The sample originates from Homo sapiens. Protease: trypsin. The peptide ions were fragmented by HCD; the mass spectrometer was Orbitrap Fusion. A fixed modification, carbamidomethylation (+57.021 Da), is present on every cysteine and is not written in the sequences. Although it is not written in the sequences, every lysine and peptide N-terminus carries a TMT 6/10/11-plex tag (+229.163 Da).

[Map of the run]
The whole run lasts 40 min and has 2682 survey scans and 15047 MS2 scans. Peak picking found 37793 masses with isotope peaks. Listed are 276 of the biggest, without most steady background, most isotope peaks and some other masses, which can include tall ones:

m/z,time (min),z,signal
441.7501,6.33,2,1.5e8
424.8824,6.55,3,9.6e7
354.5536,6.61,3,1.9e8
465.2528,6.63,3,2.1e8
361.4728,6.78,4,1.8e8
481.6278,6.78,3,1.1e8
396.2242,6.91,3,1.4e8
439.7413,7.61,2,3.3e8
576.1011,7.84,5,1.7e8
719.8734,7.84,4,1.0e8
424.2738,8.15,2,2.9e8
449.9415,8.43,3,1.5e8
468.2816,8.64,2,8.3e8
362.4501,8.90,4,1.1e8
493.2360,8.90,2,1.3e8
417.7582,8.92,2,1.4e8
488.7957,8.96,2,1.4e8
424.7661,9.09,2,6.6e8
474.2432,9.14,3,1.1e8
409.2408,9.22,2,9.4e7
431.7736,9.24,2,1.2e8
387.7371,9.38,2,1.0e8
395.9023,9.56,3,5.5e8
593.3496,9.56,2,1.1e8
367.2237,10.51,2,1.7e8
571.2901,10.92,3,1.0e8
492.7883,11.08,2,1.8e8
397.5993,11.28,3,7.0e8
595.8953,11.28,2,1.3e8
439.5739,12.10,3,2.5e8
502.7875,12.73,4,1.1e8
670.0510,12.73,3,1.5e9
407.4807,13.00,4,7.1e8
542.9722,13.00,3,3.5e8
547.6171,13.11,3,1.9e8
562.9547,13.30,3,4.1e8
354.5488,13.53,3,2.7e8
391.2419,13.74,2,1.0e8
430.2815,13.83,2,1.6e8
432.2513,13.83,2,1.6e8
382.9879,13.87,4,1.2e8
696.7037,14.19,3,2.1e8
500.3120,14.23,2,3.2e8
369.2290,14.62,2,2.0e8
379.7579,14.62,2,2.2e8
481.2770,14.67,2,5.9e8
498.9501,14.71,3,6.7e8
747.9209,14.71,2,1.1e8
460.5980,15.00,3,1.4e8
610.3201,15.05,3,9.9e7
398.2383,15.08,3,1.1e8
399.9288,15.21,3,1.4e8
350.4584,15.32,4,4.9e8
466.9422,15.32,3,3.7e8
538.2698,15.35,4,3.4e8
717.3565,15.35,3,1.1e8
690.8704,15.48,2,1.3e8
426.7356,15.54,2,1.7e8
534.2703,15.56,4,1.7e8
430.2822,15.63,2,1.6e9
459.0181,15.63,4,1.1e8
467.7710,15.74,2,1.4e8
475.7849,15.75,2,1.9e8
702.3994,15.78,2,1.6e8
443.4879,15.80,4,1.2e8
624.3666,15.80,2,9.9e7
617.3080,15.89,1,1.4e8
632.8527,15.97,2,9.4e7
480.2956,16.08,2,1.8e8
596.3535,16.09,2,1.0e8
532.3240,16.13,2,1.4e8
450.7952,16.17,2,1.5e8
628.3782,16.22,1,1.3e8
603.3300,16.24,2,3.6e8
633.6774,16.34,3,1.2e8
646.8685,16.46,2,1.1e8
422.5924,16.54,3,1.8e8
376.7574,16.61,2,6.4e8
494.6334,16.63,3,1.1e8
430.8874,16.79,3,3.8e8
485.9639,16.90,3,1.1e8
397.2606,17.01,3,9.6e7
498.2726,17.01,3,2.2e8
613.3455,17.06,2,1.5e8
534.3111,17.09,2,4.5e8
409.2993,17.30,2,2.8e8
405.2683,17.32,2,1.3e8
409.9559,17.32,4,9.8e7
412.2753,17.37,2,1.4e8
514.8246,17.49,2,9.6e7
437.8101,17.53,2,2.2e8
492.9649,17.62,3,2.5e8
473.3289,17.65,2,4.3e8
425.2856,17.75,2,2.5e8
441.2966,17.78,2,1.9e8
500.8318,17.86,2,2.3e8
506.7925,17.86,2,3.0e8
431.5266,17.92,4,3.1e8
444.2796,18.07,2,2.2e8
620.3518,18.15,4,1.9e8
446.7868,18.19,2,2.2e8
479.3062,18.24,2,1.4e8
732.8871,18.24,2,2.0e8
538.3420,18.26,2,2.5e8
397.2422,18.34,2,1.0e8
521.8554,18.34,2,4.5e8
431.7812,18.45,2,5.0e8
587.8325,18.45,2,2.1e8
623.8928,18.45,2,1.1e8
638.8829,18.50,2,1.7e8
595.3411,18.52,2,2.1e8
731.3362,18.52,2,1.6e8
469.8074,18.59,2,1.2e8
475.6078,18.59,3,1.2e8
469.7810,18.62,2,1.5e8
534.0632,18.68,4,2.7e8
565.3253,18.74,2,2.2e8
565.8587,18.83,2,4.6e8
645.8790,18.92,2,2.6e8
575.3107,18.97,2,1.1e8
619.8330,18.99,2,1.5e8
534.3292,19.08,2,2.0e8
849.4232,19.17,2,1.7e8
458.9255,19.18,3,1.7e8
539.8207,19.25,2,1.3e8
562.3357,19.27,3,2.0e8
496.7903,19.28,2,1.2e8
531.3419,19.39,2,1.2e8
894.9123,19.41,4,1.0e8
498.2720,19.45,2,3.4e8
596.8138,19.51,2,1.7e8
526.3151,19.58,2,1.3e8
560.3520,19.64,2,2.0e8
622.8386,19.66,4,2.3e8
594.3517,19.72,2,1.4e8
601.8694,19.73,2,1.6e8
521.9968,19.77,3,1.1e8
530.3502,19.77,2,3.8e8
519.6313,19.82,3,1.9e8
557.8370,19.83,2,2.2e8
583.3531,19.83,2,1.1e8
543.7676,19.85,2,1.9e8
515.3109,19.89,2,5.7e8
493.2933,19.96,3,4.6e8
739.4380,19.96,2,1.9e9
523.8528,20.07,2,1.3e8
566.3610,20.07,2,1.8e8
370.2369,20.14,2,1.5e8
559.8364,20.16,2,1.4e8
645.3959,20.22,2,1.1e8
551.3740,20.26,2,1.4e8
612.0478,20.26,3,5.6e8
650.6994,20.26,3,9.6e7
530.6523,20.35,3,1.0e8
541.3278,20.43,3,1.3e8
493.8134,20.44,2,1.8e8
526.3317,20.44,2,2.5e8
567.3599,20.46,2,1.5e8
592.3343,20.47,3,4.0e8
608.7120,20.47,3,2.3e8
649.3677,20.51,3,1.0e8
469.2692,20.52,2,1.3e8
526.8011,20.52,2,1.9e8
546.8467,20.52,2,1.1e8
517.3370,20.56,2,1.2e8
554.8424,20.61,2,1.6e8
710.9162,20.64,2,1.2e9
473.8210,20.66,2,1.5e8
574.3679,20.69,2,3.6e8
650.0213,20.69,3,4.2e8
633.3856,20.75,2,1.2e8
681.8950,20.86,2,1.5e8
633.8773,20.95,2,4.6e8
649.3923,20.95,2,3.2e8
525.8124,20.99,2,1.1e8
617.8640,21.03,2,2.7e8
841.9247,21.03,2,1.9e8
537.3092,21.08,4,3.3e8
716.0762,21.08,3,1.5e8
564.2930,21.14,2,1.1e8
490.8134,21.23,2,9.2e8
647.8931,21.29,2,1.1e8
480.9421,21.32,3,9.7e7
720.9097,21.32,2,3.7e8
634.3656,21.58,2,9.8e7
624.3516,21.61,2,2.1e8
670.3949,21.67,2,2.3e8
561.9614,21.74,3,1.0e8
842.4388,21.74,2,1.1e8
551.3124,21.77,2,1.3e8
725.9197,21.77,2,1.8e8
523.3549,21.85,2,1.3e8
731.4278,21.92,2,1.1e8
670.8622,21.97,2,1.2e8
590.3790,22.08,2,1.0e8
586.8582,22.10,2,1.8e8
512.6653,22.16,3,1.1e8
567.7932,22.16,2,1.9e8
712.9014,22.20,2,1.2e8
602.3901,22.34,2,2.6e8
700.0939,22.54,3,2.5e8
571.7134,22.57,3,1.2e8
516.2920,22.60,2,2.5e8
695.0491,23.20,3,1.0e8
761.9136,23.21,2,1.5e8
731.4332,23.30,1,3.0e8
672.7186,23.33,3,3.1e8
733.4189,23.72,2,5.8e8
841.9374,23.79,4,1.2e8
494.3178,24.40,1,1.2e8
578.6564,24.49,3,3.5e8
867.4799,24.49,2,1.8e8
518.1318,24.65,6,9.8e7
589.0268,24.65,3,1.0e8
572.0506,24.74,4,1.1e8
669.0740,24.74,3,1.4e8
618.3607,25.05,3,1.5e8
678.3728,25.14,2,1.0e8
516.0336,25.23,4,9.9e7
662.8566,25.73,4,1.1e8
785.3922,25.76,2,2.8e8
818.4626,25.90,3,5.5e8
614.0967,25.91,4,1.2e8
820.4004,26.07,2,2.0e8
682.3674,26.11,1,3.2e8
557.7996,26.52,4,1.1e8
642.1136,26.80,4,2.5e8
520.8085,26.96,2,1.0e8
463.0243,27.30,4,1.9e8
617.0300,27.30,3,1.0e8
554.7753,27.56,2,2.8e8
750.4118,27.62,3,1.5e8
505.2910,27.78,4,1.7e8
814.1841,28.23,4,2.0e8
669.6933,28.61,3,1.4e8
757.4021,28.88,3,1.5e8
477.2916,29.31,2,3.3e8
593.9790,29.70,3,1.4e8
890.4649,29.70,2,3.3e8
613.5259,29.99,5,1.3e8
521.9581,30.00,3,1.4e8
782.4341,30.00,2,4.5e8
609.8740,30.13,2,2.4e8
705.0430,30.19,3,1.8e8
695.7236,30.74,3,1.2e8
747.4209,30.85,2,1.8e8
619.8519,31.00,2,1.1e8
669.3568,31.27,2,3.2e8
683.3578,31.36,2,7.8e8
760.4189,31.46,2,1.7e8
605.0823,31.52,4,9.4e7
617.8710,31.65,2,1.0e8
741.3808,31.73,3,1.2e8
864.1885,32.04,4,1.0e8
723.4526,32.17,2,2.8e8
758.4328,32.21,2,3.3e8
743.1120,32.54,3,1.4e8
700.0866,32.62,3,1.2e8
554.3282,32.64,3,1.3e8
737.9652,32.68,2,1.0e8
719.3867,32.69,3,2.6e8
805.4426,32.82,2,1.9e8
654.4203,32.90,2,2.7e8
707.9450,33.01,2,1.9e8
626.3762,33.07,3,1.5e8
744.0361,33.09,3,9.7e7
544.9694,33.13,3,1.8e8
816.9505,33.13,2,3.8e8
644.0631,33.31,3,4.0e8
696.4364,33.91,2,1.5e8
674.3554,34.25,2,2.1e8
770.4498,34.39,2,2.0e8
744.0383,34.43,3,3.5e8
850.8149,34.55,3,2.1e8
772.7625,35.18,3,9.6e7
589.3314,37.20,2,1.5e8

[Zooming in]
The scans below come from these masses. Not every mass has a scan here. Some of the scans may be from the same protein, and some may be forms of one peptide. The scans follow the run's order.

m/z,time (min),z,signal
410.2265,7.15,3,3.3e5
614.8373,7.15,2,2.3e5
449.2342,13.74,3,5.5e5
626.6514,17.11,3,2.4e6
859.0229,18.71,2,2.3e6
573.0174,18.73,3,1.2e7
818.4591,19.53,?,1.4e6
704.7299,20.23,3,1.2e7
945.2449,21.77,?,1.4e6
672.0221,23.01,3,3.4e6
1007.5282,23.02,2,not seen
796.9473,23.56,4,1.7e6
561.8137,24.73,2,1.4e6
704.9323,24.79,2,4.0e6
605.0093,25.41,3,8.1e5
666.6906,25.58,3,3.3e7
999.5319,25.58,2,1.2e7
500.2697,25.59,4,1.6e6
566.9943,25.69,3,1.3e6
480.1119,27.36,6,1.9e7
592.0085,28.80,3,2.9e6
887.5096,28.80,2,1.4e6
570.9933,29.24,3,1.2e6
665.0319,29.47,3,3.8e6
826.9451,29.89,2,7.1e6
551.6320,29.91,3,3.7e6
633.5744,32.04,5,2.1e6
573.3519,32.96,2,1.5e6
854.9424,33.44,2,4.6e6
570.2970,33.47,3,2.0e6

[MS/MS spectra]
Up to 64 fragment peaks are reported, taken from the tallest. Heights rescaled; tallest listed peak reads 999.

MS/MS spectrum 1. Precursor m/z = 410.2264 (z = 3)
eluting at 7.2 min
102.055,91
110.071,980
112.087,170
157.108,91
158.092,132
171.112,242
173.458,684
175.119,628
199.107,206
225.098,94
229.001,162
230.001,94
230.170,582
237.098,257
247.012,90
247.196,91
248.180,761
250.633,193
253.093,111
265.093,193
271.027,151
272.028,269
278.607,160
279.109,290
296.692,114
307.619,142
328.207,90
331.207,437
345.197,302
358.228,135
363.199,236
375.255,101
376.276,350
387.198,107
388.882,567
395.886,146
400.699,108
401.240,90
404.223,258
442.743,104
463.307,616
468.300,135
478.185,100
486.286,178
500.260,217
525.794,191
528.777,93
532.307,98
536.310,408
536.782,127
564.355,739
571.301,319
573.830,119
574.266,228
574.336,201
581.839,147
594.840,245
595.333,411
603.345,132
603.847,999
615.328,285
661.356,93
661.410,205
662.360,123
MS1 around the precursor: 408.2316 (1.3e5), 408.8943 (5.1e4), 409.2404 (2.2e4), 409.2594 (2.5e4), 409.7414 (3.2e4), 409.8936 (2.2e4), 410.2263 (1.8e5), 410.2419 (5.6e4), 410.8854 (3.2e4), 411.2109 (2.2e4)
Match: QQEIHSTR picked at isotope +1 [confident, 98%]
Source protein: Centrosome-associated protein ALMS1 (ALMS1, Q8TCU4)
Fragment matches:
- H immonium, 110.071
- y(1), 175.119
- tag ion, 230.170
- y(5)-18, 595.333
- b(3), 615.328
- precursor-17^3, 404.223
- y(3), 363.199
- y(4), 500.260
- y(4)^2, 250.633
- b(2), 486.286
- R-17 immonium, 112.087
- b(1), 358.228
- y(1)-17, 158.092
- E immonium, 102.055
- y(1)-18, 157.108

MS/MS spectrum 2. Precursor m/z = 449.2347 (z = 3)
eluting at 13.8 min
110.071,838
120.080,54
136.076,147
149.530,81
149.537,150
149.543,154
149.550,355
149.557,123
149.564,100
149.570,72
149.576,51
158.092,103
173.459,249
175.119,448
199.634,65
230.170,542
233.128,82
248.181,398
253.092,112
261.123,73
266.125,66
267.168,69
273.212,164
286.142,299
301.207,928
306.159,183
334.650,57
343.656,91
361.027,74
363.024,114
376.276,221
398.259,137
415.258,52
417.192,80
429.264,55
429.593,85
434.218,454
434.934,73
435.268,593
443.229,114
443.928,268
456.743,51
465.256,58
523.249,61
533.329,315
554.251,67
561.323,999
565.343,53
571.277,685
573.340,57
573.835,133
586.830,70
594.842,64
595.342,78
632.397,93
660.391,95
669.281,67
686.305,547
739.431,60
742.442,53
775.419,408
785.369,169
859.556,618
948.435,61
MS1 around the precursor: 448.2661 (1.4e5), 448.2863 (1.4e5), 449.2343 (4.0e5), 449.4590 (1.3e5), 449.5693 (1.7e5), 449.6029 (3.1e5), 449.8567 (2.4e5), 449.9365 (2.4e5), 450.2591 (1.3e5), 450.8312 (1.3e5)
Match: APYVDHQMR [confident, 99%]
Source protein: Centrosome-associated protein ALMS1 (ALMS1, Q8TCU4)
Fragment matches:
- b(3), 561.323
- b(1), 301.207
- H immonium, 110.071
- y(4), 571.277
- y(5), 686.305
- tag ion, 230.170
- y(3), 434.218
- y(1), 175.119
- b(5), 775.419
- a(3), 533.329
- y(4)^2, 286.142
- y(2), 306.159
- y(6), 785.369
- a(1), 273.212
- Y immonium, 136.076
- b(2), 398.259
- precursor-18^3, 443.229
- DH internal, 253.092
- y(1)-17, 158.092
- b(4), 660.391
- a(4), 632.397
- y(5)^2, 343.656
- PY-28 internal, 233.128
- y(3)-17, 417.192
- PY internal, 261.123
- y(4)-17, 554.251
- y(5)-17, 669.281
- HQ internal, 266.125
- y(8)^2, 523.249
- y(7), 948.435
- y(5)-18^2, 334.650
- b(6)^2, 456.743

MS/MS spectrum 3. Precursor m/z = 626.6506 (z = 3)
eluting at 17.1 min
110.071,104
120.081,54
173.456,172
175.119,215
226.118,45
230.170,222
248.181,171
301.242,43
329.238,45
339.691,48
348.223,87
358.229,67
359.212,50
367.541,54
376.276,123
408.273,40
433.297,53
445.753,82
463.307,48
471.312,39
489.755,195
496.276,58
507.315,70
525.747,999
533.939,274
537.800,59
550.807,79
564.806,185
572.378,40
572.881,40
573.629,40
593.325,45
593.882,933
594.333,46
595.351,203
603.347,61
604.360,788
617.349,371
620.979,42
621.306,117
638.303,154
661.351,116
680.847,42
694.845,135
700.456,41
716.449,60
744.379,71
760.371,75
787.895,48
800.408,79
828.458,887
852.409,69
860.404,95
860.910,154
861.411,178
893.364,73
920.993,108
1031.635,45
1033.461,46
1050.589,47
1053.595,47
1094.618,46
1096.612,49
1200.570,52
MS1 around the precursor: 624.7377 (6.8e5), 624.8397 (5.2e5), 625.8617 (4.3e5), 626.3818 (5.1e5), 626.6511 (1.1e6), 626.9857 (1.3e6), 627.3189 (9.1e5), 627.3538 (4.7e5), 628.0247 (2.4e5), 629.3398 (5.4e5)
Match: EYRPCDPQLVSER [confident, 99%]
Source protein: Spectrin beta chain, non-erythrocytic 2 (SPTBN2, O15020)
Fragment matches:
- b(6)^2, 525.747
- y(7), 828.458
- tag ion, 230.170
- y(1), 175.119
- b(8)^2, 638.303
- b(9)^2, 694.845
- b(3)-17, 661.351
- y(12)^2, 760.371
- b(10)^2, 744.379
- b(12)^2, 852.409
- y(5), 603.347
- y(10), 1200.570
- b(1), 359.212
- b(3)^2, 339.691
- b(11)^2, 787.895
- b(6)-17, 1033.461
- precursor-17^3, 620.979

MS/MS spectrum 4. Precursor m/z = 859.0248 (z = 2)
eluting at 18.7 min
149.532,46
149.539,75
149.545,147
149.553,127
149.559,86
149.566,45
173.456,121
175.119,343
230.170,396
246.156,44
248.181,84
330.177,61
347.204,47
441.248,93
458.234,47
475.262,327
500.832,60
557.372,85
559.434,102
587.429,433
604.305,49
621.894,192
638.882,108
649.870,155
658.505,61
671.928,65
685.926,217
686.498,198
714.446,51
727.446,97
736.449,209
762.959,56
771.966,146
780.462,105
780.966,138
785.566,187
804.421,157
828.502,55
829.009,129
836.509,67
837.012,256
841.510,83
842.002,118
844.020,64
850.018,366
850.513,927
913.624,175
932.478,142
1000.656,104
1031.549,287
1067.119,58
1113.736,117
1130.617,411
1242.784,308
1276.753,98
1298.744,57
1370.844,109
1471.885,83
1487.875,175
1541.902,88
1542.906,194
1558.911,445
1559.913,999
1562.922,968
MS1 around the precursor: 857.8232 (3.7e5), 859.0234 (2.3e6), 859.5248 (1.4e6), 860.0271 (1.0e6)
Match: KVVQSLEQTAR [confident, 99%]
Source protein: Translin (TSN, Q15631)
Fragment matches:
- precursor-17^2, 850.513
- b(1), 587.429
- y(10), 1130.617
- tag ion, 230.170
- precursor-18^2, 850.018
- y(1), 175.119
- y(4), 475.262
- b(7), 1242.784
- y(9), 1031.549
- b(8)^2, 685.926
- b(9)^2, 736.449
- b(2), 686.498
- b(7)^2, 621.894
- b(3), 785.566
- b(4), 913.624
- y(7), 804.421
- b(10)^2, 771.966
- y(8), 932.478
- b(6), 1113.736
- b(8), 1370.844
- b(5), 1000.656
- a(1), 559.434
- b(9)-18^2, 727.446
- b(6)^2, 557.372
- b(9), 1471.885
- a(2), 658.505
- y(3)-17, 330.177
- b(5)^2, 500.832
- b(10)-18^2, 762.959
- y(5), 604.305
- y(4)-17, 458.234
- y(3), 347.204
- y(2), 246.156

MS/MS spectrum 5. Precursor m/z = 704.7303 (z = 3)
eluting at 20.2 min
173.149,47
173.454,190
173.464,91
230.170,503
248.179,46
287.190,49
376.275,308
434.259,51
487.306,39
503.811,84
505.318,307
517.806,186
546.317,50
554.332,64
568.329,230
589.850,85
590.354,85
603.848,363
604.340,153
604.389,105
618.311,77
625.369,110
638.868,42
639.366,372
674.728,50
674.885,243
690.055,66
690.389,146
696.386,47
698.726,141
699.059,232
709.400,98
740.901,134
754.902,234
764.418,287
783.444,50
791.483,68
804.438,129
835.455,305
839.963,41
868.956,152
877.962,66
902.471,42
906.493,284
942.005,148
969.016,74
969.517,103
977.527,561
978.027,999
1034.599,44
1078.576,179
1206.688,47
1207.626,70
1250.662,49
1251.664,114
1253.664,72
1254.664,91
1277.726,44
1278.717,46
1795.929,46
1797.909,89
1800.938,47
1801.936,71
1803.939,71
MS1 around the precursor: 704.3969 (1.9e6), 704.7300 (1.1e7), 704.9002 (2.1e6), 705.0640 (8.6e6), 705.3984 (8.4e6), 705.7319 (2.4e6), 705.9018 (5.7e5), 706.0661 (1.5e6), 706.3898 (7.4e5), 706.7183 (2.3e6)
Match: GFNKETAAACVEK [confident, 99%]
Source protein: Translin (TSN, Q15631)
Fragment matches:
- y(7), 977.527
- tag ion, 230.170
- b(8)^2, 639.366
- b(7)^2, 603.848
- y(1), 376.275
- y(2), 505.318
- y(5), 835.455
- y(4), 764.418
- y(6), 906.493
- b(9)^2, 674.885
- b(10)^2, 754.902
- precursor-17^3, 699.059
- b(6)^2, 568.329
- b(5)^2, 517.806
- y(8), 1078.576
- b(12)^2, 868.956
- precursor-18^3, 698.726
- b(11)^2, 804.438
- y(3), 604.389
- y(9), 1207.626
- b(2), 434.259
- b(1), 287.190
- b(7), 1206.688
- b(5), 1034.599
- b(8), 1277.726
- y(11)^2, 839.963
- y(2)-18, 487.306

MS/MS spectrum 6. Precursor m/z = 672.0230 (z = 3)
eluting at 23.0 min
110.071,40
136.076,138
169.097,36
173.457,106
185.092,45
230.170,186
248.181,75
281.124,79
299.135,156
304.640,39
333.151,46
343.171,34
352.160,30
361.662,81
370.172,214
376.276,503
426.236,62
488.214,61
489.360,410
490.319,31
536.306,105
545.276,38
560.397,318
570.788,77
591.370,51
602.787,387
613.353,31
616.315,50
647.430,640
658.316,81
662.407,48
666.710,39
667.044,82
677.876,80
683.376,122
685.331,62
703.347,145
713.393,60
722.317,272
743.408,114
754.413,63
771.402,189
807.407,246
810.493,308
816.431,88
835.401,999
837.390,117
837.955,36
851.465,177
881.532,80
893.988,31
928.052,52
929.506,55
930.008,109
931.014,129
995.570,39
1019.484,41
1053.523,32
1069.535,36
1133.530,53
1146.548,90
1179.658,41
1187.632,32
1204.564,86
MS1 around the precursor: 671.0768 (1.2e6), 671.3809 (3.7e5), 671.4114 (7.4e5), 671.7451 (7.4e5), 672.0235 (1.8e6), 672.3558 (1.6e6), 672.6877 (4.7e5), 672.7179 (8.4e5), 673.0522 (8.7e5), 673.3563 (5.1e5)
Match: ACM(ox)GGLPSNAYSAIK [confident, 99%]
Source protein: Cathepsin F (CTSF, Q9UBX1)
Fragment matches:
- b(6), 835.401
- y(4), 647.430
- y(1), 376.276
- y(2), 489.360
- y(3), 560.397
- y(5), 810.493
- b(5), 722.317
- a(6), 807.407
- PSNA internal, 370.172
- b(6)-64, 771.402
- tag ion, 230.170
- PSN internal, 299.135
- Y immonium, 136.076
- b(10), 1204.564
- b(5)-64, 658.316
- y(6), 881.532
- PSN-18 internal, 281.124
- b(9), 1133.530
- PS internal, 185.092
- y(9), 1179.658
- b(8), 1019.484
- y(7), 995.570
- b(9)-64, 1069.535

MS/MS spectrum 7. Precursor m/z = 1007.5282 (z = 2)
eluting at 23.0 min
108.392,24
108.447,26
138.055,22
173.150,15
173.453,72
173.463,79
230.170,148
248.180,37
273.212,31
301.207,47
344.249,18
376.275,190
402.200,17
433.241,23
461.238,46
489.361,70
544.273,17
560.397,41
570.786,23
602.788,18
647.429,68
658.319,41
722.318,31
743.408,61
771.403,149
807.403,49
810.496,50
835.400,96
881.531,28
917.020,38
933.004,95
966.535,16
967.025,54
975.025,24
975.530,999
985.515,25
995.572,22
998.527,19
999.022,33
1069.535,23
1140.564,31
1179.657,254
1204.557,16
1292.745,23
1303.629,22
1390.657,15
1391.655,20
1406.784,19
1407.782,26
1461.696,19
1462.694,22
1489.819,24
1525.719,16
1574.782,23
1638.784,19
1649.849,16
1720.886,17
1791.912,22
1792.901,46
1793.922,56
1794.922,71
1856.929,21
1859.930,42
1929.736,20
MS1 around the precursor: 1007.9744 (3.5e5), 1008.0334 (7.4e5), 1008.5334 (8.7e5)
The same neutral mass as scan 6, in a different charge state and at about the same time. Shared peaks include that scan's y(1), y(2), y(3), y(4), y(5), y(6), y(7) and y(9).
Match: ACM(ox)GGLPSNAYSAIK [confident, 99%]
Source protein: Cathepsin F (CTSF, Q9UBX1)
Fragment matches:
- precursor-64^2, 975.530
- y(9), 1179.657
- y(1), 376.275
- b(6)-64, 771.403
- tag ion, 230.170
- b(6), 835.400
- y(2), 489.361
- y(4), 647.429
- y(5), 810.496
- a(6), 807.403
- b(1), 301.207
- b(2), 461.238
- y(3), 560.397
- b(5)-64, 658.319
- precursor-17^2, 999.022
- b(5), 722.318
- a(1), 273.212
- b(10)-64, 1140.564
- y(6), 881.531
- y(12) isotope, 1407.782
- y(13)-64, 1489.819
- b(14)-64, 1574.782
- b(9)-64, 1069.535
- y(10), 1292.745
- a(2), 433.241
- b(13)-64 isotope, 1462.694
- y(7), 995.572
- b(11)-64, 1303.629
- b(12)-64 isotope, 1391.655
- b(13)-64, 1461.696
- precursor-18^2, 998.527
- y(12), 1406.784
- b(14), 1638.784
- b(3)-64, 544.273
- b(10), 1204.557
- y(14)-64, 1649.849
- b(12)-64, 1390.657

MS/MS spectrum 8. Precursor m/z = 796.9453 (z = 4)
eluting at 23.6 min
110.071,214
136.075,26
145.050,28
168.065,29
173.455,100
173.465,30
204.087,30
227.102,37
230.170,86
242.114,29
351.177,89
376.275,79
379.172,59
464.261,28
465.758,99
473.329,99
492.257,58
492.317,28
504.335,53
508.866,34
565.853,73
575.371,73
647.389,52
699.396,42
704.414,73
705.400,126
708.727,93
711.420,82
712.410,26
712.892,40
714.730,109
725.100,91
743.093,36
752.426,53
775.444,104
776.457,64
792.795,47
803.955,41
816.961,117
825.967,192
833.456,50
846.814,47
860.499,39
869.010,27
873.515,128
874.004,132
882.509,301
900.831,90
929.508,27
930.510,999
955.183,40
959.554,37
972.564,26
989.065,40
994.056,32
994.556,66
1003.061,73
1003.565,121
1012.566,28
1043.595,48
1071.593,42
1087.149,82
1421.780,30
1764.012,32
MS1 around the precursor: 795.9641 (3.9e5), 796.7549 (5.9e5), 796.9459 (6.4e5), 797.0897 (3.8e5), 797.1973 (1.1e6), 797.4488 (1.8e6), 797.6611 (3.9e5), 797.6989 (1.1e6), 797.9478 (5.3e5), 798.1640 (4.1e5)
Match: EKPGIFYQQTLPGSHIPEEAQK [confident, 99%]
Source protein: Centrosome-associated protein ALMS1 (ALMS1, Q8TCU4)
Fragment matches:
- y(6), 930.510
- b(11)^2, 882.509
- H immonium, 110.071
- b(10)^2, 825.967
- b(11)-17^2, 874.004
- b(14)^2 isotope, 1003.565
- b(10)-18^2, 816.961
- b(15)^3, 714.730
- b(9)^2, 775.444
- y(6)^2, 465.758
- tag ion, 230.170
- b(8)^2, 711.420
- y(1), 376.275
- y(3), 575.371
- b(6)^2, 565.853
- y(4), 704.414
- b(14)^2, 1003.061
- b(14)-17^2, 994.556
- PGSH internal, 379.172
- PGSHI internal, 492.257
- y(2), 504.335
- b(16)^3, 752.426
- b(7)^2, 647.389
- y(5), 833.456
- y(7), 1043.595
- b(15)^2, 1071.593
- PE internal, 227.102
- b(13)^2, 959.554
- b(14)-18^2, 994.056
- b(11), 1764.012
- PGS internal, 242.114
- b(5)^2, 492.317
- Y immonium, 136.075

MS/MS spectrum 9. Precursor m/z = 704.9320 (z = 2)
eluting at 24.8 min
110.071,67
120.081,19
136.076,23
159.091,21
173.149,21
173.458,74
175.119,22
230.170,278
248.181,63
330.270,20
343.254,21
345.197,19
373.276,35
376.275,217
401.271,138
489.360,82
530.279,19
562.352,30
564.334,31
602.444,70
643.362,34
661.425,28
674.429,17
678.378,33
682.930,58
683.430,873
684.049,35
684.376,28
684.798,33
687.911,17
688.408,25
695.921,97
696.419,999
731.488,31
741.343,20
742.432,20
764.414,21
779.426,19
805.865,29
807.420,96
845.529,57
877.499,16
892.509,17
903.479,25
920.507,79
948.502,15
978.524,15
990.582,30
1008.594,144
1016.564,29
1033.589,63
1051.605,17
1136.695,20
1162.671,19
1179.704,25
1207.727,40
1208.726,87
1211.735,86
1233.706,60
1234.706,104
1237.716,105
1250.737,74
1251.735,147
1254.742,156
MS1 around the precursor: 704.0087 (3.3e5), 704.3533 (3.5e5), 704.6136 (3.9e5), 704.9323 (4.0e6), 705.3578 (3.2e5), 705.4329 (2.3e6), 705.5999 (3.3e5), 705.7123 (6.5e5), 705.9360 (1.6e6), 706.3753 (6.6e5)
Match: DGYLELLK [doubtful, 30%]
Source protein: pre-mRNA splicing regulator USH1G (USH1G, Q495M9), if the peptide is right
Fragment matches:
- precursor-17^2, 696.419
- tag ion, 230.170
- y(1), 376.275
- precursor-18^2, 695.921
- b(5), 807.420
- y(2), 489.360
- b(6), 920.507
- y(3), 602.444
- b(7), 1033.589
- b(4), 678.378
- y(4), 731.488
- Y immonium, 136.076
- b(1), 345.197

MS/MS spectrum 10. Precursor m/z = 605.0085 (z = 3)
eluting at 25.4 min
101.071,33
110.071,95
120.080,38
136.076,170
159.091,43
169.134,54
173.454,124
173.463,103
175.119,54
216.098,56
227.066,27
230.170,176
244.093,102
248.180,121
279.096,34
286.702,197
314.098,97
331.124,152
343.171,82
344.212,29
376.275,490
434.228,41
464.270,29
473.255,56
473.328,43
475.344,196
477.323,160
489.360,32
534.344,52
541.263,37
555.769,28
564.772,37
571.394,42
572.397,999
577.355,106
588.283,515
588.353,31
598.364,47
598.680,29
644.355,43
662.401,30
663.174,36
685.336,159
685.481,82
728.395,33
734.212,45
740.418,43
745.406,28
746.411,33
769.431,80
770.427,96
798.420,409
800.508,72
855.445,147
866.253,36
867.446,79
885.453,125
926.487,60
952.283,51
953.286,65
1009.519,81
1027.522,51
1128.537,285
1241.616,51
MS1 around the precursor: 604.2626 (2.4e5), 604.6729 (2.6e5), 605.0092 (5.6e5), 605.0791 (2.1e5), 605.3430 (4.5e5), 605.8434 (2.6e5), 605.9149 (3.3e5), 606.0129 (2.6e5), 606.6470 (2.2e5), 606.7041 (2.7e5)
Match: NEDPLSQDLPVK [confident, 99%]
Source protein: Cathepsin F (CTSF, Q9UBX1)
Fragment matches:
- y(3), 572.397
- b(3), 588.283
- y(1), 376.275
- b(5), 798.420
- b(8), 1128.537
- y(3)^2, 286.702
- y(2), 475.344
- tag ion, 230.170
- b(4), 685.336
- SQD internal, 331.124
- b(6), 885.453
- QD internal, 244.093
- a(5), 770.427
- y(4), 685.481
- b(6)-18, 867.446
- y(5), 800.508
- b(2), 473.255
- SQ internal, 216.098
- b(9), 1241.616
- PLSQD internal, 541.263
- Q immonium, 101.071
- b(1), 344.212

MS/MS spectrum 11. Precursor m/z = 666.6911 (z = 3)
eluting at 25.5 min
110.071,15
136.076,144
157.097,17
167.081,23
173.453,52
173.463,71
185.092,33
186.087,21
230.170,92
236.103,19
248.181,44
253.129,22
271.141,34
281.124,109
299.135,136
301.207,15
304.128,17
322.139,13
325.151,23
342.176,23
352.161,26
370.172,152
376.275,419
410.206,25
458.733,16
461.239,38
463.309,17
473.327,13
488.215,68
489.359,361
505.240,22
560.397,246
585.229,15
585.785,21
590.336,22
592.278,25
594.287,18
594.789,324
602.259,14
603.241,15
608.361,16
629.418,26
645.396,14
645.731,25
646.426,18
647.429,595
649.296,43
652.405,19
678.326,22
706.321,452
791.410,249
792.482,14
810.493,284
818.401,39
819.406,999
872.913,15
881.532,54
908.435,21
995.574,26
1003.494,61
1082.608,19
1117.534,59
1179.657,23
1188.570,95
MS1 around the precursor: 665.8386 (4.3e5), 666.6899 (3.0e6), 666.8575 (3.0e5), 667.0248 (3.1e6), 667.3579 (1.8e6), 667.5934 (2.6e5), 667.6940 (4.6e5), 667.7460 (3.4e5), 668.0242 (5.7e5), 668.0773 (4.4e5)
Compared with scan 7, the neutral mass is about 15.99 Da lighter. Recurring here: that scan's y(1), y(2), y(3), y(4), y(5), y(6), y(7) and y(9). Shifted by that mass: scan 7's b(5) to 706.321, b(6) to 819.406, b(10) to 1188.570.
Match: ACMGGLPSNAYSAIK [confident, 99%]
Source protein: Cathepsin F (CTSF, Q9UBX1)
Fragment matches:
- b(6), 819.406
- y(4), 647.429
- b(5), 706.321
- y(1), 376.275
- y(2), 489.359
- y(5), 810.493
- a(6), 791.410
- y(3), 560.397
- PSNA internal, 370.172
- Y immonium, 136.076
- PSN internal, 299.135
- PSN-18 internal, 281.124
- b(10), 1188.570
- tag ion, 230.170
- b(8), 1003.494
- b(9), 1117.534
- y(6), 881.532
- b(4), 649.296
- b(2), 461.239
- PS internal, 185.092
- y(4)-18, 629.418
- y(7), 995.574
- b(3), 592.278
- y(9), 1179.657
- PS-18 internal, 167.081
- a(5), 678.326
- y(9)^2, 590.336
- NA internal, 186.087
- y(8), 1082.608
- PS-28 internal, 157.097
- AYS-18 internal, 304.128
- b(1), 301.207
- y(5)-18, 792.482
- AYS internal, 322.139

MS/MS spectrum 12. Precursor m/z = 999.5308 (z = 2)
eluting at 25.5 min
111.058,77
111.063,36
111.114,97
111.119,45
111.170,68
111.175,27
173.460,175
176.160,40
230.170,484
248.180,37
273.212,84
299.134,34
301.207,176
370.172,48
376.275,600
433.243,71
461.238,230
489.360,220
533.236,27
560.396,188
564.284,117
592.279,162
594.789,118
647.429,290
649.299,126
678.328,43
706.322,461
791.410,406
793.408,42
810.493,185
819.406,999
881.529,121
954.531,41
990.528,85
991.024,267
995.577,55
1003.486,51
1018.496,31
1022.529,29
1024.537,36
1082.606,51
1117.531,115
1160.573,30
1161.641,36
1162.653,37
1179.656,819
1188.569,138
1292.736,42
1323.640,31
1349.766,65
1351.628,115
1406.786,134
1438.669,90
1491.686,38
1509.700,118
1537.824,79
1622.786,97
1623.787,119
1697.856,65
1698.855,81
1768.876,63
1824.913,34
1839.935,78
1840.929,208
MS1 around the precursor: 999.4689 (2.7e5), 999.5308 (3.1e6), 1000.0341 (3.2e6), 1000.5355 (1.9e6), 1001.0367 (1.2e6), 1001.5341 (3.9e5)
Same neutral mass as scan 11, at another charge and at about the same time. The peaks in common include scan 11's y(2), y(3), y(4), y(5), y(6), y(7), y(8) and y(9).
Match: ACMGGLPSNAYSAIK [confident, 99%]
Source protein: Cathepsin F (CTSF, Q9UBX1)
Fragment matches:
- b(6), 819.406
- y(9), 1179.656
- y(1), 376.275
- tag ion, 230.170
- b(5), 706.322
- a(6), 791.410
- y(4), 647.429
- precursor-17^2, 991.024
- b(2), 461.238
- y(2), 489.360
- y(3), 560.396
- y(5), 810.493
- b(1), 301.207
- b(3), 592.279
- b(10), 1188.569
- y(12), 1406.786
- b(4), 649.299
- y(6), 881.529
- b(14) isotope, 1623.787
- b(13), 1509.700
- a(3), 564.284
- b(9), 1117.531
- b(11), 1351.628
- b(14), 1622.786
- b(12), 1438.669
- precursor-18^2, 990.528
- a(1), 273.212
- y(14) isotope, 1698.855
- y(13), 1537.824
- a(2), 433.243
- y(11), 1349.766
- y(14), 1697.856
- y(7), 995.577
- y(8), 1082.606
- b(8), 1003.486
- PSNA internal, 370.172
- a(5), 678.328
- y(10), 1292.736
- b(13)-18, 1491.686
- y(9)-18 isotope, 1162.653
- y(9)-18, 1161.641
- PSN internal, 299.134
- a(11), 1323.640
- a(10), 1160.573
- PSNAY internal, 533.236

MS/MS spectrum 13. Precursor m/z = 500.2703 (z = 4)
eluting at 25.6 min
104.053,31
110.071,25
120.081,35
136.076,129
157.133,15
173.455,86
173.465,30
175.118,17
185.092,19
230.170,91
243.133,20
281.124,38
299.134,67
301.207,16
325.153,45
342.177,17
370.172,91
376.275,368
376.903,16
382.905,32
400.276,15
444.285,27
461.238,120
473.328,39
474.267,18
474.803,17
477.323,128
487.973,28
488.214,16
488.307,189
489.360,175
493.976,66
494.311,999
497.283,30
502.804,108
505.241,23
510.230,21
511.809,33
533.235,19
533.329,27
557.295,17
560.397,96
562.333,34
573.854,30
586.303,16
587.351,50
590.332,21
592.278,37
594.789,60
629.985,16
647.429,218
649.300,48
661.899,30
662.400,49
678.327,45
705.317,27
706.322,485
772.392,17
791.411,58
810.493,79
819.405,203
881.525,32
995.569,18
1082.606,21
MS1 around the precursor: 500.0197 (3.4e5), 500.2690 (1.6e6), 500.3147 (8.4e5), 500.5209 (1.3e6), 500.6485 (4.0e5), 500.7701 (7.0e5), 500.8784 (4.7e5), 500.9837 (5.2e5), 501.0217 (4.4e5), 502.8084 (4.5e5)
The same neutral mass as scan 11, at another charge and at about the same time. The peaks in common include that scan's y(2), y(3), y(4), y(5), y(6), y(7), y(8) and y(9)^2.
Match: ACMGGLPSNAYSAIK [confident, 99%]
Source protein: Cathepsin F (CTSF, Q9UBX1)
Fragment matches:
- b(5), 706.322
- y(1), 376.275
- y(4), 647.429
- b(6), 819.405
- y(2), 489.360
- Y immonium, 136.076
- b(2), 461.238
- y(3), 560.397
- PSNA internal, 370.172
- tag ion, 230.170
- y(5), 810.493
- PSN internal, 299.134
- a(6), 791.411
- b(4), 649.300
- a(5), 678.327
- PSN-18 internal, 281.124
- b(3), 592.278
- y(6), 881.525
- M immonium, 104.053
- y(9)^2, 590.332
- y(8), 1082.606
- PS internal, 185.092
- PSNAY internal, 533.235
- y(7), 995.569
- b(1), 301.207

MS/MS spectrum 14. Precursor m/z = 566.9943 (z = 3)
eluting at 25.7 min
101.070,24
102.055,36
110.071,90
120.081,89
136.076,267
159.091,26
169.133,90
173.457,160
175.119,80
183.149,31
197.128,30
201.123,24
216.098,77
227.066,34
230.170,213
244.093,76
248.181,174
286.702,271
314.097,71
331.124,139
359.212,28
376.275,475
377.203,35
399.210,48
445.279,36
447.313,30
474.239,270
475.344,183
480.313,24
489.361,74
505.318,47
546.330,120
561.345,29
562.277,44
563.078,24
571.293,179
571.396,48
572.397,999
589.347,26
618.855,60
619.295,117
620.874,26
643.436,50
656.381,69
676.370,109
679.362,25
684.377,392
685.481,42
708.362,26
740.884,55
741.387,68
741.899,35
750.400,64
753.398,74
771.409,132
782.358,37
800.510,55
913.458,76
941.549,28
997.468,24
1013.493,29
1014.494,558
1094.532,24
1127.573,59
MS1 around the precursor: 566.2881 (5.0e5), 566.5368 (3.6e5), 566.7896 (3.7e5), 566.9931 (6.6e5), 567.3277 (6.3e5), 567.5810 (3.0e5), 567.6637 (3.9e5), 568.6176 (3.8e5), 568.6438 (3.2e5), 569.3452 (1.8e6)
Relative to scan 10, this peptide measures about 114.04 Da lighter. Shared peaks include that scan's y(1), y(2), y(3), y(3)^2, y(4) and y(5). Moved by the same mass: scan 10's b(2) to 359.212 (b(1) here), b(3) to 474.239 (b(2) here), b(4) to 571.293 (b(3) here), b(5) to 684.377 (b(4) here), b(6) to 771.409 (b(5) here).
Match: EDPLSQDLPVK [confident, 99%]
Source protein: Cathepsin F (CTSF, Q9UBX1)
Fragment matches:
- y(3), 572.397
- b(7), 1014.494
- y(1), 376.275
- b(4), 684.377
- y(3)^2, 286.702
- b(2), 474.239
- tag ion, 230.170
- y(2), 475.344
- b(3), 571.293
- SQD internal, 331.124
- b(5), 771.409
- PV-28 internal, 169.133
- SQ internal, 216.098
- QD internal, 244.093
- b(5)-18, 753.398
- a(4), 656.381
- b(8), 1127.573
- y(5), 800.510
- y(4), 685.481
- E immonium, 102.055
- PV internal, 197.128
- b(1), 359.212
- Q immonium, 101.070
- LS internal, 201.123
- b(7)-17, 997.468

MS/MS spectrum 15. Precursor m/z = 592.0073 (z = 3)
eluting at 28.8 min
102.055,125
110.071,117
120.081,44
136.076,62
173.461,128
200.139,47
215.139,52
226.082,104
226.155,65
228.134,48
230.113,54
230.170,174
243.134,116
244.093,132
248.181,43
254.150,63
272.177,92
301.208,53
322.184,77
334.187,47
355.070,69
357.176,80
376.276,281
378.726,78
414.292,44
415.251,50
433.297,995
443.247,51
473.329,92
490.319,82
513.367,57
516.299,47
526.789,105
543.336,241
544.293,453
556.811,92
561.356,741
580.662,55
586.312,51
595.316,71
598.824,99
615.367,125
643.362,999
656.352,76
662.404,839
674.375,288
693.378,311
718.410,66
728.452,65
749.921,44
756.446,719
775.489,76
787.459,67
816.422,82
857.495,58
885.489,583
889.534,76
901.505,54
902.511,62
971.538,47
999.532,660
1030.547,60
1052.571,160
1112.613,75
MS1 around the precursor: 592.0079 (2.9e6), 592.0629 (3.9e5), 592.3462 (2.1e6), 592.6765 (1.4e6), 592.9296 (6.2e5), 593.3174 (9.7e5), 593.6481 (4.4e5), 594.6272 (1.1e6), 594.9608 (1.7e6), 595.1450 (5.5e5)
Match: ANEVLENLTQGK [confident, 99%]
Source protein: Trafficking protein particle complex subunit 11 (TRAPPC11, Q7Z392)
Fragment matches:
- b(4), 643.362
- y(2), 433.297
- y(4), 662.404
- y(3), 561.356
- b(5), 756.446
- b(7), 999.532
- b(6), 885.489
- b(3), 544.293
- y(1), 376.276
- tag ion, 230.170
- NE internal, 244.093
- E immonium, 102.055
- a(4), 615.367
- LE internal, 243.134
- NE-18 internal, 226.082
- LEN internal, 357.176
- y(6), 889.534
- y(5), 775.489
- b(8), 1112.613
- a(5), 728.452
- a(6), 857.495
- TQ internal, 230.113
- b(1), 301.208
- LT internal, 215.139
- b(2), 415.251
- NL internal, 228.134
- a(3), 516.299
- NL-28 internal, 200.139
- a(7), 971.538

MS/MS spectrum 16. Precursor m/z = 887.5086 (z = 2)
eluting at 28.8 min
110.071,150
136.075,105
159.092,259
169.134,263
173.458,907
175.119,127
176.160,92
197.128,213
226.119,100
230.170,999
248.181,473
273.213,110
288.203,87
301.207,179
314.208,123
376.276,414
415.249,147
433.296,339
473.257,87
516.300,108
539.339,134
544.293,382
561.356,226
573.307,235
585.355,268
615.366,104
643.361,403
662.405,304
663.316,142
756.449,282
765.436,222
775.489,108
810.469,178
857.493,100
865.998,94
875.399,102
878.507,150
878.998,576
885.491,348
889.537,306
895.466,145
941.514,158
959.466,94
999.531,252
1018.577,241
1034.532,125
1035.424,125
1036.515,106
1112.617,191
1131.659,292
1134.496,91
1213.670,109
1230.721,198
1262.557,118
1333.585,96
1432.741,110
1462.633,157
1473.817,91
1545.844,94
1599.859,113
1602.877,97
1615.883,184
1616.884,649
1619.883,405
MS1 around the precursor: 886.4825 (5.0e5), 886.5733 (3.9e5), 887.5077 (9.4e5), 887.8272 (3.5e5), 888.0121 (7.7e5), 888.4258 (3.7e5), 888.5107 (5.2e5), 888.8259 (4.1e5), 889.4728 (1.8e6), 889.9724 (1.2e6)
The same neutral mass as scan 15, at another charge and at about the same time. The peaks in common include that scan's b(7), b(8), y(1), y(2), y(3), y(4), y(5) and y(6).
Match: ANEVLENLTQGK [confident, 99%]
Source protein: Trafficking protein particle complex subunit 11 (TRAPPC11, Q7Z392)
Fragment matches:
- tag ion, 230.170
- precursor-17^2, 878.998
- y(1), 376.276
- b(4), 643.361
- b(3), 544.293
- b(6), 885.491
- y(2), 433.296
- y(6), 889.537
- y(4), 662.405
- y(8), 1131.659
- b(5), 756.449
- b(7), 999.531
- y(7), 1018.577
- y(3), 561.356
- y(9), 1230.721
- b(8), 1112.617
- b(1), 301.207
- precursor-18^2, 878.507
- b(2), 415.249
- a(1), 273.213
- b(9), 1213.670
- a(3), 516.300
- y(5), 775.489
- a(4), 615.366
- a(6), 857.493
- y(11), 1473.817

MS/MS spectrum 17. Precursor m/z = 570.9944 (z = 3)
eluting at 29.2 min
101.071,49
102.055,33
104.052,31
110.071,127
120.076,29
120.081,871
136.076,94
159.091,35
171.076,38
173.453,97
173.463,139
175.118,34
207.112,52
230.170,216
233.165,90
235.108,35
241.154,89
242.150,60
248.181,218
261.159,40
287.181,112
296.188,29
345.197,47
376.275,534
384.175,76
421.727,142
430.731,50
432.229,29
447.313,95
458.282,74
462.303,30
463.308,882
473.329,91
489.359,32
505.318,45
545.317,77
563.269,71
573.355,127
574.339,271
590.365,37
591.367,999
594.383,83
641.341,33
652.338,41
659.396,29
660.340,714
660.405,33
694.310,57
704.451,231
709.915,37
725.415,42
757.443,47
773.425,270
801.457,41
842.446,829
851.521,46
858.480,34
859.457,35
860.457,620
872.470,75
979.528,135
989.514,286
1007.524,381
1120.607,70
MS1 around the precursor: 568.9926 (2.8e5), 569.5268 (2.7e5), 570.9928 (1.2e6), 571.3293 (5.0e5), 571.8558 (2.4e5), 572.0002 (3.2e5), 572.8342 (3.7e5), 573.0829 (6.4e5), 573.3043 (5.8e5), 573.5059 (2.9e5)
Match: DISDISFIQSK [confident, 99%]
Source protein: Centrosome-associated protein ALMS1 (ALMS1, Q8TCU4)
Fragment matches:
- y(3), 591.367
- y(2), 463.308
- F immonium, 120.081
- b(6)-18, 842.446
- b(4), 660.340
- b(6), 860.457
- y(1), 376.275
- b(7), 1007.524
- b(7)-18, 989.514
- y(3)-17, 574.339
- b(5), 773.425
- y(4), 704.451
- tag ion, 230.170
- a(7), 979.528
- y(3)-18, 573.355
- y(3)-18^2, 287.181
- FI-28 internal, 233.165
- b(3), 545.317
- b(2), 458.282
- b(8), 1120.607
- IQ internal, 242.150
- SF-28 internal, 207.112
- Q immonium, 101.071
- b(1), 345.197
- y(5), 851.521
- FI internal, 261.159
- SF internal, 235.108
- y(3)^2, 296.188

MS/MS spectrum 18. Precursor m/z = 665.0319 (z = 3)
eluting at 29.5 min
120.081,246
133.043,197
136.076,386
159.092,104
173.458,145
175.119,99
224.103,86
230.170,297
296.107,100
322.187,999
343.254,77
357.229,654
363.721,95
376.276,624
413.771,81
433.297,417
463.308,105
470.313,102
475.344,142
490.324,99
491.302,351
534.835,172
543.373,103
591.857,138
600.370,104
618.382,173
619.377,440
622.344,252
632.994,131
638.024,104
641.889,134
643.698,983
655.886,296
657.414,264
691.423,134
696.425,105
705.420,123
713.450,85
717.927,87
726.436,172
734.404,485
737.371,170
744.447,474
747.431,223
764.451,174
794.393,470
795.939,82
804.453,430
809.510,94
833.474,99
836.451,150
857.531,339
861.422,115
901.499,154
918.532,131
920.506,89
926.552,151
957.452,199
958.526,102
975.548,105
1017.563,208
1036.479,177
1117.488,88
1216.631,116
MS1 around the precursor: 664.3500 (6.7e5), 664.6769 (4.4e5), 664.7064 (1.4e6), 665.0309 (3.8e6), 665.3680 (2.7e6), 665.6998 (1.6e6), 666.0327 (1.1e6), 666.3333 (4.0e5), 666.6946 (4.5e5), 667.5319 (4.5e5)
Match: IRVDIIENQVM(ox)DFR [confident, 99%]
Source protein: Glutathione S-transferase Mu 3 (GSTM3, P21266)
Fragment matches:
- y(2), 322.187
- precursor-64^3, 643.698
- b(4)^2, 357.229
- tag ion, 230.170
- b(9)^2, 655.886
- F immonium, 120.081
- b(7)^2, 534.835
- b(12)^2, 836.451
- b(8)^2, 591.857
- b(10)^2, 705.420
- y(10)-64, 1216.631
- y(7)-64, 861.422
- b(4)-17, 696.425
- b(6)^2, 470.313
- y(1), 175.119
- b(5)-17, 809.510
- b(4), 713.450
- b(5)^2, 413.771
- b(1), 343.254

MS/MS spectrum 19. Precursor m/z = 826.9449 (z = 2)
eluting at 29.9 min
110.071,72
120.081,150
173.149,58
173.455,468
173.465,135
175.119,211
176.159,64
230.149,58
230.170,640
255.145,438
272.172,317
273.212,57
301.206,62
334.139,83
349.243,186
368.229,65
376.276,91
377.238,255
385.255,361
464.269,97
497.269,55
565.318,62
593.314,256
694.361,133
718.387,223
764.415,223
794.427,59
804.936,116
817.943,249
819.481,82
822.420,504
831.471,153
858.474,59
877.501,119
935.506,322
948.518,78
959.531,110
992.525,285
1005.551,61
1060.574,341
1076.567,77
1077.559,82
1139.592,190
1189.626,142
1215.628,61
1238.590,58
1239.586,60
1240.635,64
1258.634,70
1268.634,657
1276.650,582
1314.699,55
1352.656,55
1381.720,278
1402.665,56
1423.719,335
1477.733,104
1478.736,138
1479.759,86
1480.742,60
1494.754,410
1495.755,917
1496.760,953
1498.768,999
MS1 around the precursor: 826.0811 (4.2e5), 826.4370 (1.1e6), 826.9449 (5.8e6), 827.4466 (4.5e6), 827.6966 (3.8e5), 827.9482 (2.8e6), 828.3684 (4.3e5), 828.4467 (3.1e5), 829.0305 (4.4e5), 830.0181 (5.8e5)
Match: FSETQIGFEIPR [confident, 99%]
Source protein: Dynein axonemal intermediate chain 7 (DNAI7, Q6TDU7)
Fragment matches:
- b(9), 1268.634
- tag ion, 230.170
- y(11), 1276.650
- b(5), 822.420
- y(2)-17, 255.145
- y(3), 385.255
- y(9), 1060.574
- b(6), 935.506
- y(2), 272.172
- b(7), 992.525
- b(10), 1381.720
- b(3), 593.314
- b(1), 377.238
- precursor-18^2, 817.943
- y(6), 718.387
- y(1), 175.119
- b(8), 1139.592
- a(1), 349.243
- y(7), 831.471
- F immonium, 120.081
- y(10), 1189.626
- b(4), 694.361
- y(8), 959.531
- b(2), 464.269
- GFE internal, 334.139
- y(11)-18, 1258.634
- y(3)-17, 368.229
- a(9), 1240.635
- a(3), 565.318
- a(5), 794.427
- y(4)-17, 497.269

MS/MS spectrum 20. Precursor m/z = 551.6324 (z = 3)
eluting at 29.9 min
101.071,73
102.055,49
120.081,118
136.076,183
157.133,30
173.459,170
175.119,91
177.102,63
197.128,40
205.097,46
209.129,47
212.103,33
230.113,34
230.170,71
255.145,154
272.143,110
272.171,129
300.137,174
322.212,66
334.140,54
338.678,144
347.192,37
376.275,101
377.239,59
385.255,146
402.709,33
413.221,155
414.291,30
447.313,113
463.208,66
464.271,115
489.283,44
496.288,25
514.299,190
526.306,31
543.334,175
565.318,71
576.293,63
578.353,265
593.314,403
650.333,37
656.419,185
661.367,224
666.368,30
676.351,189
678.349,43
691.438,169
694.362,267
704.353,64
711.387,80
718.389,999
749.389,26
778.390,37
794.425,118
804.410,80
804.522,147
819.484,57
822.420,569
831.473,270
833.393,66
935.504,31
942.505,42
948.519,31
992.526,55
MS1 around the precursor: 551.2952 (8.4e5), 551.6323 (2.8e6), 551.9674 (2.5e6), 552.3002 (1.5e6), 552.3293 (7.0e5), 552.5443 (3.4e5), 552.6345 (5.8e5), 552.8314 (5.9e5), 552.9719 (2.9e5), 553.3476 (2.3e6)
Same neutral mass as scan 19, in a different charge state and at about the same time. Recurring here: that scan's b(5), b(6), b(7), y(1), y(2), y(3), y(6) and y(7).
Match: FSETQIGFEIPR [confident, 99%]
Source protein: Dynein axonemal intermediate chain 7 (DNAI7, Q6TDU7)
Fragment matches:
- y(6), 718.389
- b(5), 822.420
- b(3), 593.314
- y(7), 831.473
- b(4), 694.362
- y(5), 661.367
- y(4), 514.299
- b(4)-18, 676.351
- y(2)-17, 255.145
- y(3), 385.255
- y(2), 272.171
- a(5), 794.425
- F immonium, 120.081
- b(2), 464.271
- y(1), 175.119
- b(5)-18, 804.410
- Q immonium, 101.071
- a(3), 565.318
- tag ion, 230.170
- GF-28 internal, 177.102
- b(1), 377.239
- b(7), 992.526
- GFE internal, 334.140
- E immonium, 102.055
- GF internal, 205.097
- y(8)-17, 942.505
- TQ internal, 230.113
- TQ-18 internal, 212.103
- b(6), 935.504
- a(4), 666.368
- y(4)-18, 496.288

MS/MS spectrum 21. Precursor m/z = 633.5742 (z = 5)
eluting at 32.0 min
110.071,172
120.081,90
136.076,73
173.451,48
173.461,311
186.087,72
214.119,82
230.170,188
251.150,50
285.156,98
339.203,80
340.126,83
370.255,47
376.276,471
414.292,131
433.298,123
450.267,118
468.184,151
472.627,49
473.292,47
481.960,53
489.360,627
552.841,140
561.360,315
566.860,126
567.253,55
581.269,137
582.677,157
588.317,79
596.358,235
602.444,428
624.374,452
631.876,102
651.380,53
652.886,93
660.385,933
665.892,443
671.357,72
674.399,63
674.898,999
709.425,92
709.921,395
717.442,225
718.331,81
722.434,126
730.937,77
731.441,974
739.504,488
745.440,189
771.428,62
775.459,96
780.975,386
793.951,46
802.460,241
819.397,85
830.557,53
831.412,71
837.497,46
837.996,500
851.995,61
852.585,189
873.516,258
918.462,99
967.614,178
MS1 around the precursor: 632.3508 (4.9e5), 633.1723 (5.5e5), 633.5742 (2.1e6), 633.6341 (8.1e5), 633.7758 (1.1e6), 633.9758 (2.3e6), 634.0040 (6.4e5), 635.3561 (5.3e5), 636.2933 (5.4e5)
Match: ALFVDKDTIVNAVGASHDIHLLK [confident, 99%]
Source protein: Dynein regulatory complex subunit 3 (DRC3, Q9H069)
Fragment matches:
- b(8)^2, 674.898
- b(9)^2, 731.441
- y(10)^2, 660.385
- y(2), 489.360
- b(11)^2, 837.996
- y(4), 739.504
- y(1), 376.276
- b(7)^2, 624.374
- b(8)-18^2, 665.892
- y(3), 602.444
- y(11)^2, 709.921
- b(10)^2, 780.975
- b(3), 561.360
- b(12)^2, 873.516
- y(13)^2, 802.460
- y(8)^2, 596.358
- y(5), 852.585
- y(12)^2, 745.440
- tag ion, 230.170
- y(6), 967.614
- H immonium, 110.071
- y(7)^2, 552.841
- b(2), 414.292
- b(9)-18^2, 722.434
- b(6)^2, 566.860
- y(9)^2, 631.876
- VNA internal, 285.156
- b(5), 775.459
- F immonium, 120.081
- SHD internal, 340.126
- VN internal, 214.119
- DKD internal, 588.317
- NA internal, 186.087
- b(18)^3, 771.428
- y(14)^2, 851.995
- y(10)-18^2, 651.380
- IH internal, 251.150
- y(4)^2, 370.255
- DK internal, 473.292
- y(13)-17^2, 793.951

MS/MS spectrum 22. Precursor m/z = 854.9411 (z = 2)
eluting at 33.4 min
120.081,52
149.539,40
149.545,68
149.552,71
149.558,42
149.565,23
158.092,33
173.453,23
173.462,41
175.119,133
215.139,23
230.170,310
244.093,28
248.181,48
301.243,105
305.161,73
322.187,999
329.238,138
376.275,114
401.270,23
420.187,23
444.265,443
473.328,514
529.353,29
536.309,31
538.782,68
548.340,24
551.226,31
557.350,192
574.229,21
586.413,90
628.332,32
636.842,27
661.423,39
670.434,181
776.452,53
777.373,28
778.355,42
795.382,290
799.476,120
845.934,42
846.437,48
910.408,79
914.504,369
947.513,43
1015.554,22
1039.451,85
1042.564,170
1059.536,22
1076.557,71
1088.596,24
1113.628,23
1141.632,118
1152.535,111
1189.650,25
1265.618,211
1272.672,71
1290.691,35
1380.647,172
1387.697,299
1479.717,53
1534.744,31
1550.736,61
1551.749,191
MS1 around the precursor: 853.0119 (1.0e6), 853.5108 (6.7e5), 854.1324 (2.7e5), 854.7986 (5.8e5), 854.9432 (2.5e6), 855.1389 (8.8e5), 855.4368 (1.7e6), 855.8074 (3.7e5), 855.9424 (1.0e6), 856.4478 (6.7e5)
Match: VDIIEN(deam)QVMDFR [confident, 99%]
Source protein: Glutathione S-transferase Mu 3 (GSTM3, P21266)
Fragment matches:
- y(2), 322.187
- b(2), 444.265
- b(6), 914.504
- tag ion, 230.170
- b(10), 1387.697
- y(6), 795.382
- y(10), 1265.618
- b(3), 557.350
- b(4), 670.434
- y(11), 1380.647
- b(7), 1042.564
- b(1), 329.238
- y(1), 175.119
- b(5), 799.476
- b(8), 1141.632
- y(9), 1152.535
- a(1), 301.243
- y(8), 1039.451
- y(7), 910.408
- y(2)-17, 305.161
- b(9), 1272.672
- F immonium, 120.081
- precursor-17^2, 846.437
- precursor-18^2, 845.934
- y(6)-17, 778.355
- y(1)-17, 158.092
- y(4)-17, 551.226
- a(3), 529.353
- N(deam)Q internal, 244.093
- y(6)-18, 777.373
- a(8), 1113.628
- y(3)-17, 420.187

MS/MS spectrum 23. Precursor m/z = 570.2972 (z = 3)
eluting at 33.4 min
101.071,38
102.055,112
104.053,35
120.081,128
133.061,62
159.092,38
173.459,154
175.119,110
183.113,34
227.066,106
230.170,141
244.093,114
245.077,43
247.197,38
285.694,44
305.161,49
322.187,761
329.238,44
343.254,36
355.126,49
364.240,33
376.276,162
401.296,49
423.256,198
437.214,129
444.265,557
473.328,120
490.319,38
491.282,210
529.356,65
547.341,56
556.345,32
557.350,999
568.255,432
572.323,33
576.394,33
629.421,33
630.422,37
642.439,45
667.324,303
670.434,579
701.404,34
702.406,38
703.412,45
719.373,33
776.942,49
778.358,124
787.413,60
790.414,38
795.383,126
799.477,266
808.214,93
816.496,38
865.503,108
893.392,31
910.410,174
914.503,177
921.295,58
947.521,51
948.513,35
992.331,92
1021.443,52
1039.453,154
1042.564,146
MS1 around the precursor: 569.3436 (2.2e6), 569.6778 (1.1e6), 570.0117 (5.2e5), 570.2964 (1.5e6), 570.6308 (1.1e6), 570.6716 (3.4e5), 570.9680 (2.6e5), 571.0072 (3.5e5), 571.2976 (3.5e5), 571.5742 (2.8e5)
Same neutral mass as scan 22, at another charge and at about the same time. Shared peaks include scan 22's b(5), b(6), b(7), y(1), y(2), y(6), y(7) and y(8).
Match: VDIIEN(deam)QVMDFR [confident, 99%]
Source protein: Glutathione S-transferase Mu 3 (GSTM3, P21266)
Fragment matches:
- b(3), 557.350
- y(2), 322.187
- b(4), 670.434
- b(2), 444.265
- y(4), 568.255
- y(5), 667.324
- b(5), 799.477
- b(6), 914.503
- y(7), 910.410
- y(8), 1039.453
- b(7), 1042.564
- tag ion, 230.170
- y(3), 437.214
- F immonium, 120.081
- y(6), 795.383
- y(6)-17, 778.358
- N(deam)Q internal, 244.093
- E immonium, 102.055
- y(1), 175.119
- EN(deam)-18 internal, 227.066
- a(3), 529.356
- y(8)-18, 1021.443
- y(2)-17, 305.161
- a(4), 642.439
- b(1), 329.238
- EN(deam) internal, 245.077
- Q immonium, 101.071
- M immonium, 104.053

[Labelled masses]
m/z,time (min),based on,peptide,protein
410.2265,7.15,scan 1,QQEIHSTR picked at isotope +1,ALMS1
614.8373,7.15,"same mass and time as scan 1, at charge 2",QQEIHSTR picked at isotope +1,ALMS1
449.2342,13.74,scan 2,APYVDHQMR,ALMS1
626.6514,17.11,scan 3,EYRPCDPQLVSER,SPTBN2
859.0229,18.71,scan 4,KVVQSLEQTAR,TSN
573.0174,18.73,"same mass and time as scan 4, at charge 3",KVVQSLEQTAR,TSN
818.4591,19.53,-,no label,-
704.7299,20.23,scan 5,GFNKETAAACVEK,TSN
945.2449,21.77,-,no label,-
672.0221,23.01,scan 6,ACM(ox)GGLPSNAYSAIK,CTSF
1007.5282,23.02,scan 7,ACM(ox)GGLPSNAYSAIK,CTSF
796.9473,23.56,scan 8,EKPGIFYQQTLPGSHIPEEAQK,ALMS1
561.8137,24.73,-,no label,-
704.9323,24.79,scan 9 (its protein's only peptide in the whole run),DGYLELLK (only a guess),"USH1G, if the peptide is right (rests on one peptide)"
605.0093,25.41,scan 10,NEDPLSQDLPVK,CTSF
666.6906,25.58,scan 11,ACMGGLPSNAYSAIK,CTSF
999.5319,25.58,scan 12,ACMGGLPSNAYSAIK,CTSF
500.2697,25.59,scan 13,ACMGGLPSNAYSAIK,CTSF
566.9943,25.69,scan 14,EDPLSQDLPVK,CTSF
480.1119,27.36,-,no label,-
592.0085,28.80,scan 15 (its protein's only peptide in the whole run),ANEVLENLTQGK,TRAPPC11 (rests on one peptide)
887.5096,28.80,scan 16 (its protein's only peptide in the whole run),ANEVLENLTQGK,TRAPPC11 (rests on one peptide)
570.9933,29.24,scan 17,DISDISFIQSK,ALMS1
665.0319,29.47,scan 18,IRVDIIENQVM(ox)DFR,GSTM3
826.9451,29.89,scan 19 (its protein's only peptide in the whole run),FSETQIGFEIPR,DNAI7 (rests on one peptide)
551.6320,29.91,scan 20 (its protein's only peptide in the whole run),FSETQIGFEIPR,DNAI7 (rests on one peptide)
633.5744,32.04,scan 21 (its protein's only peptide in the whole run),ALFVDKDTIVNAVGASHDIHLLK,DRC3 (rests on one peptide)
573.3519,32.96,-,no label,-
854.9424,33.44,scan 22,VDIIEN(deam)QVMDFR,GSTM3
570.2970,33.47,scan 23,VDIIEN(deam)QVMDFR,GSTM3

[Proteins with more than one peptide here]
- Scans 1, 2, 8 and 17: 4 peptides of Centrosome-associated protein ALMS1 (ALMS1, Q8TCU4). These scans cover residues 1196-1217, 2288-2298, 2935-2943 and 3378-3385 of its 4168 residues.
- Scans 4 and 5: 2 peptides of Translin (TSN, Q15631). These scans cover residues 26-36 and 216-228 of its 228 residues.
- Scans 6, 7, 10, 11, 12, 13 and 14: 3 peptides of Cathepsin F (CTSF, Q9UBX1). These scans cover residues 171-182 and 332-346 of its 484 residues.
- Scans 18, 22 and 23: 2 peptides of Glutathione S-transferase Mu 3 (GSTM3, P21266). These scans cover residues 99-112 of its 225 residues.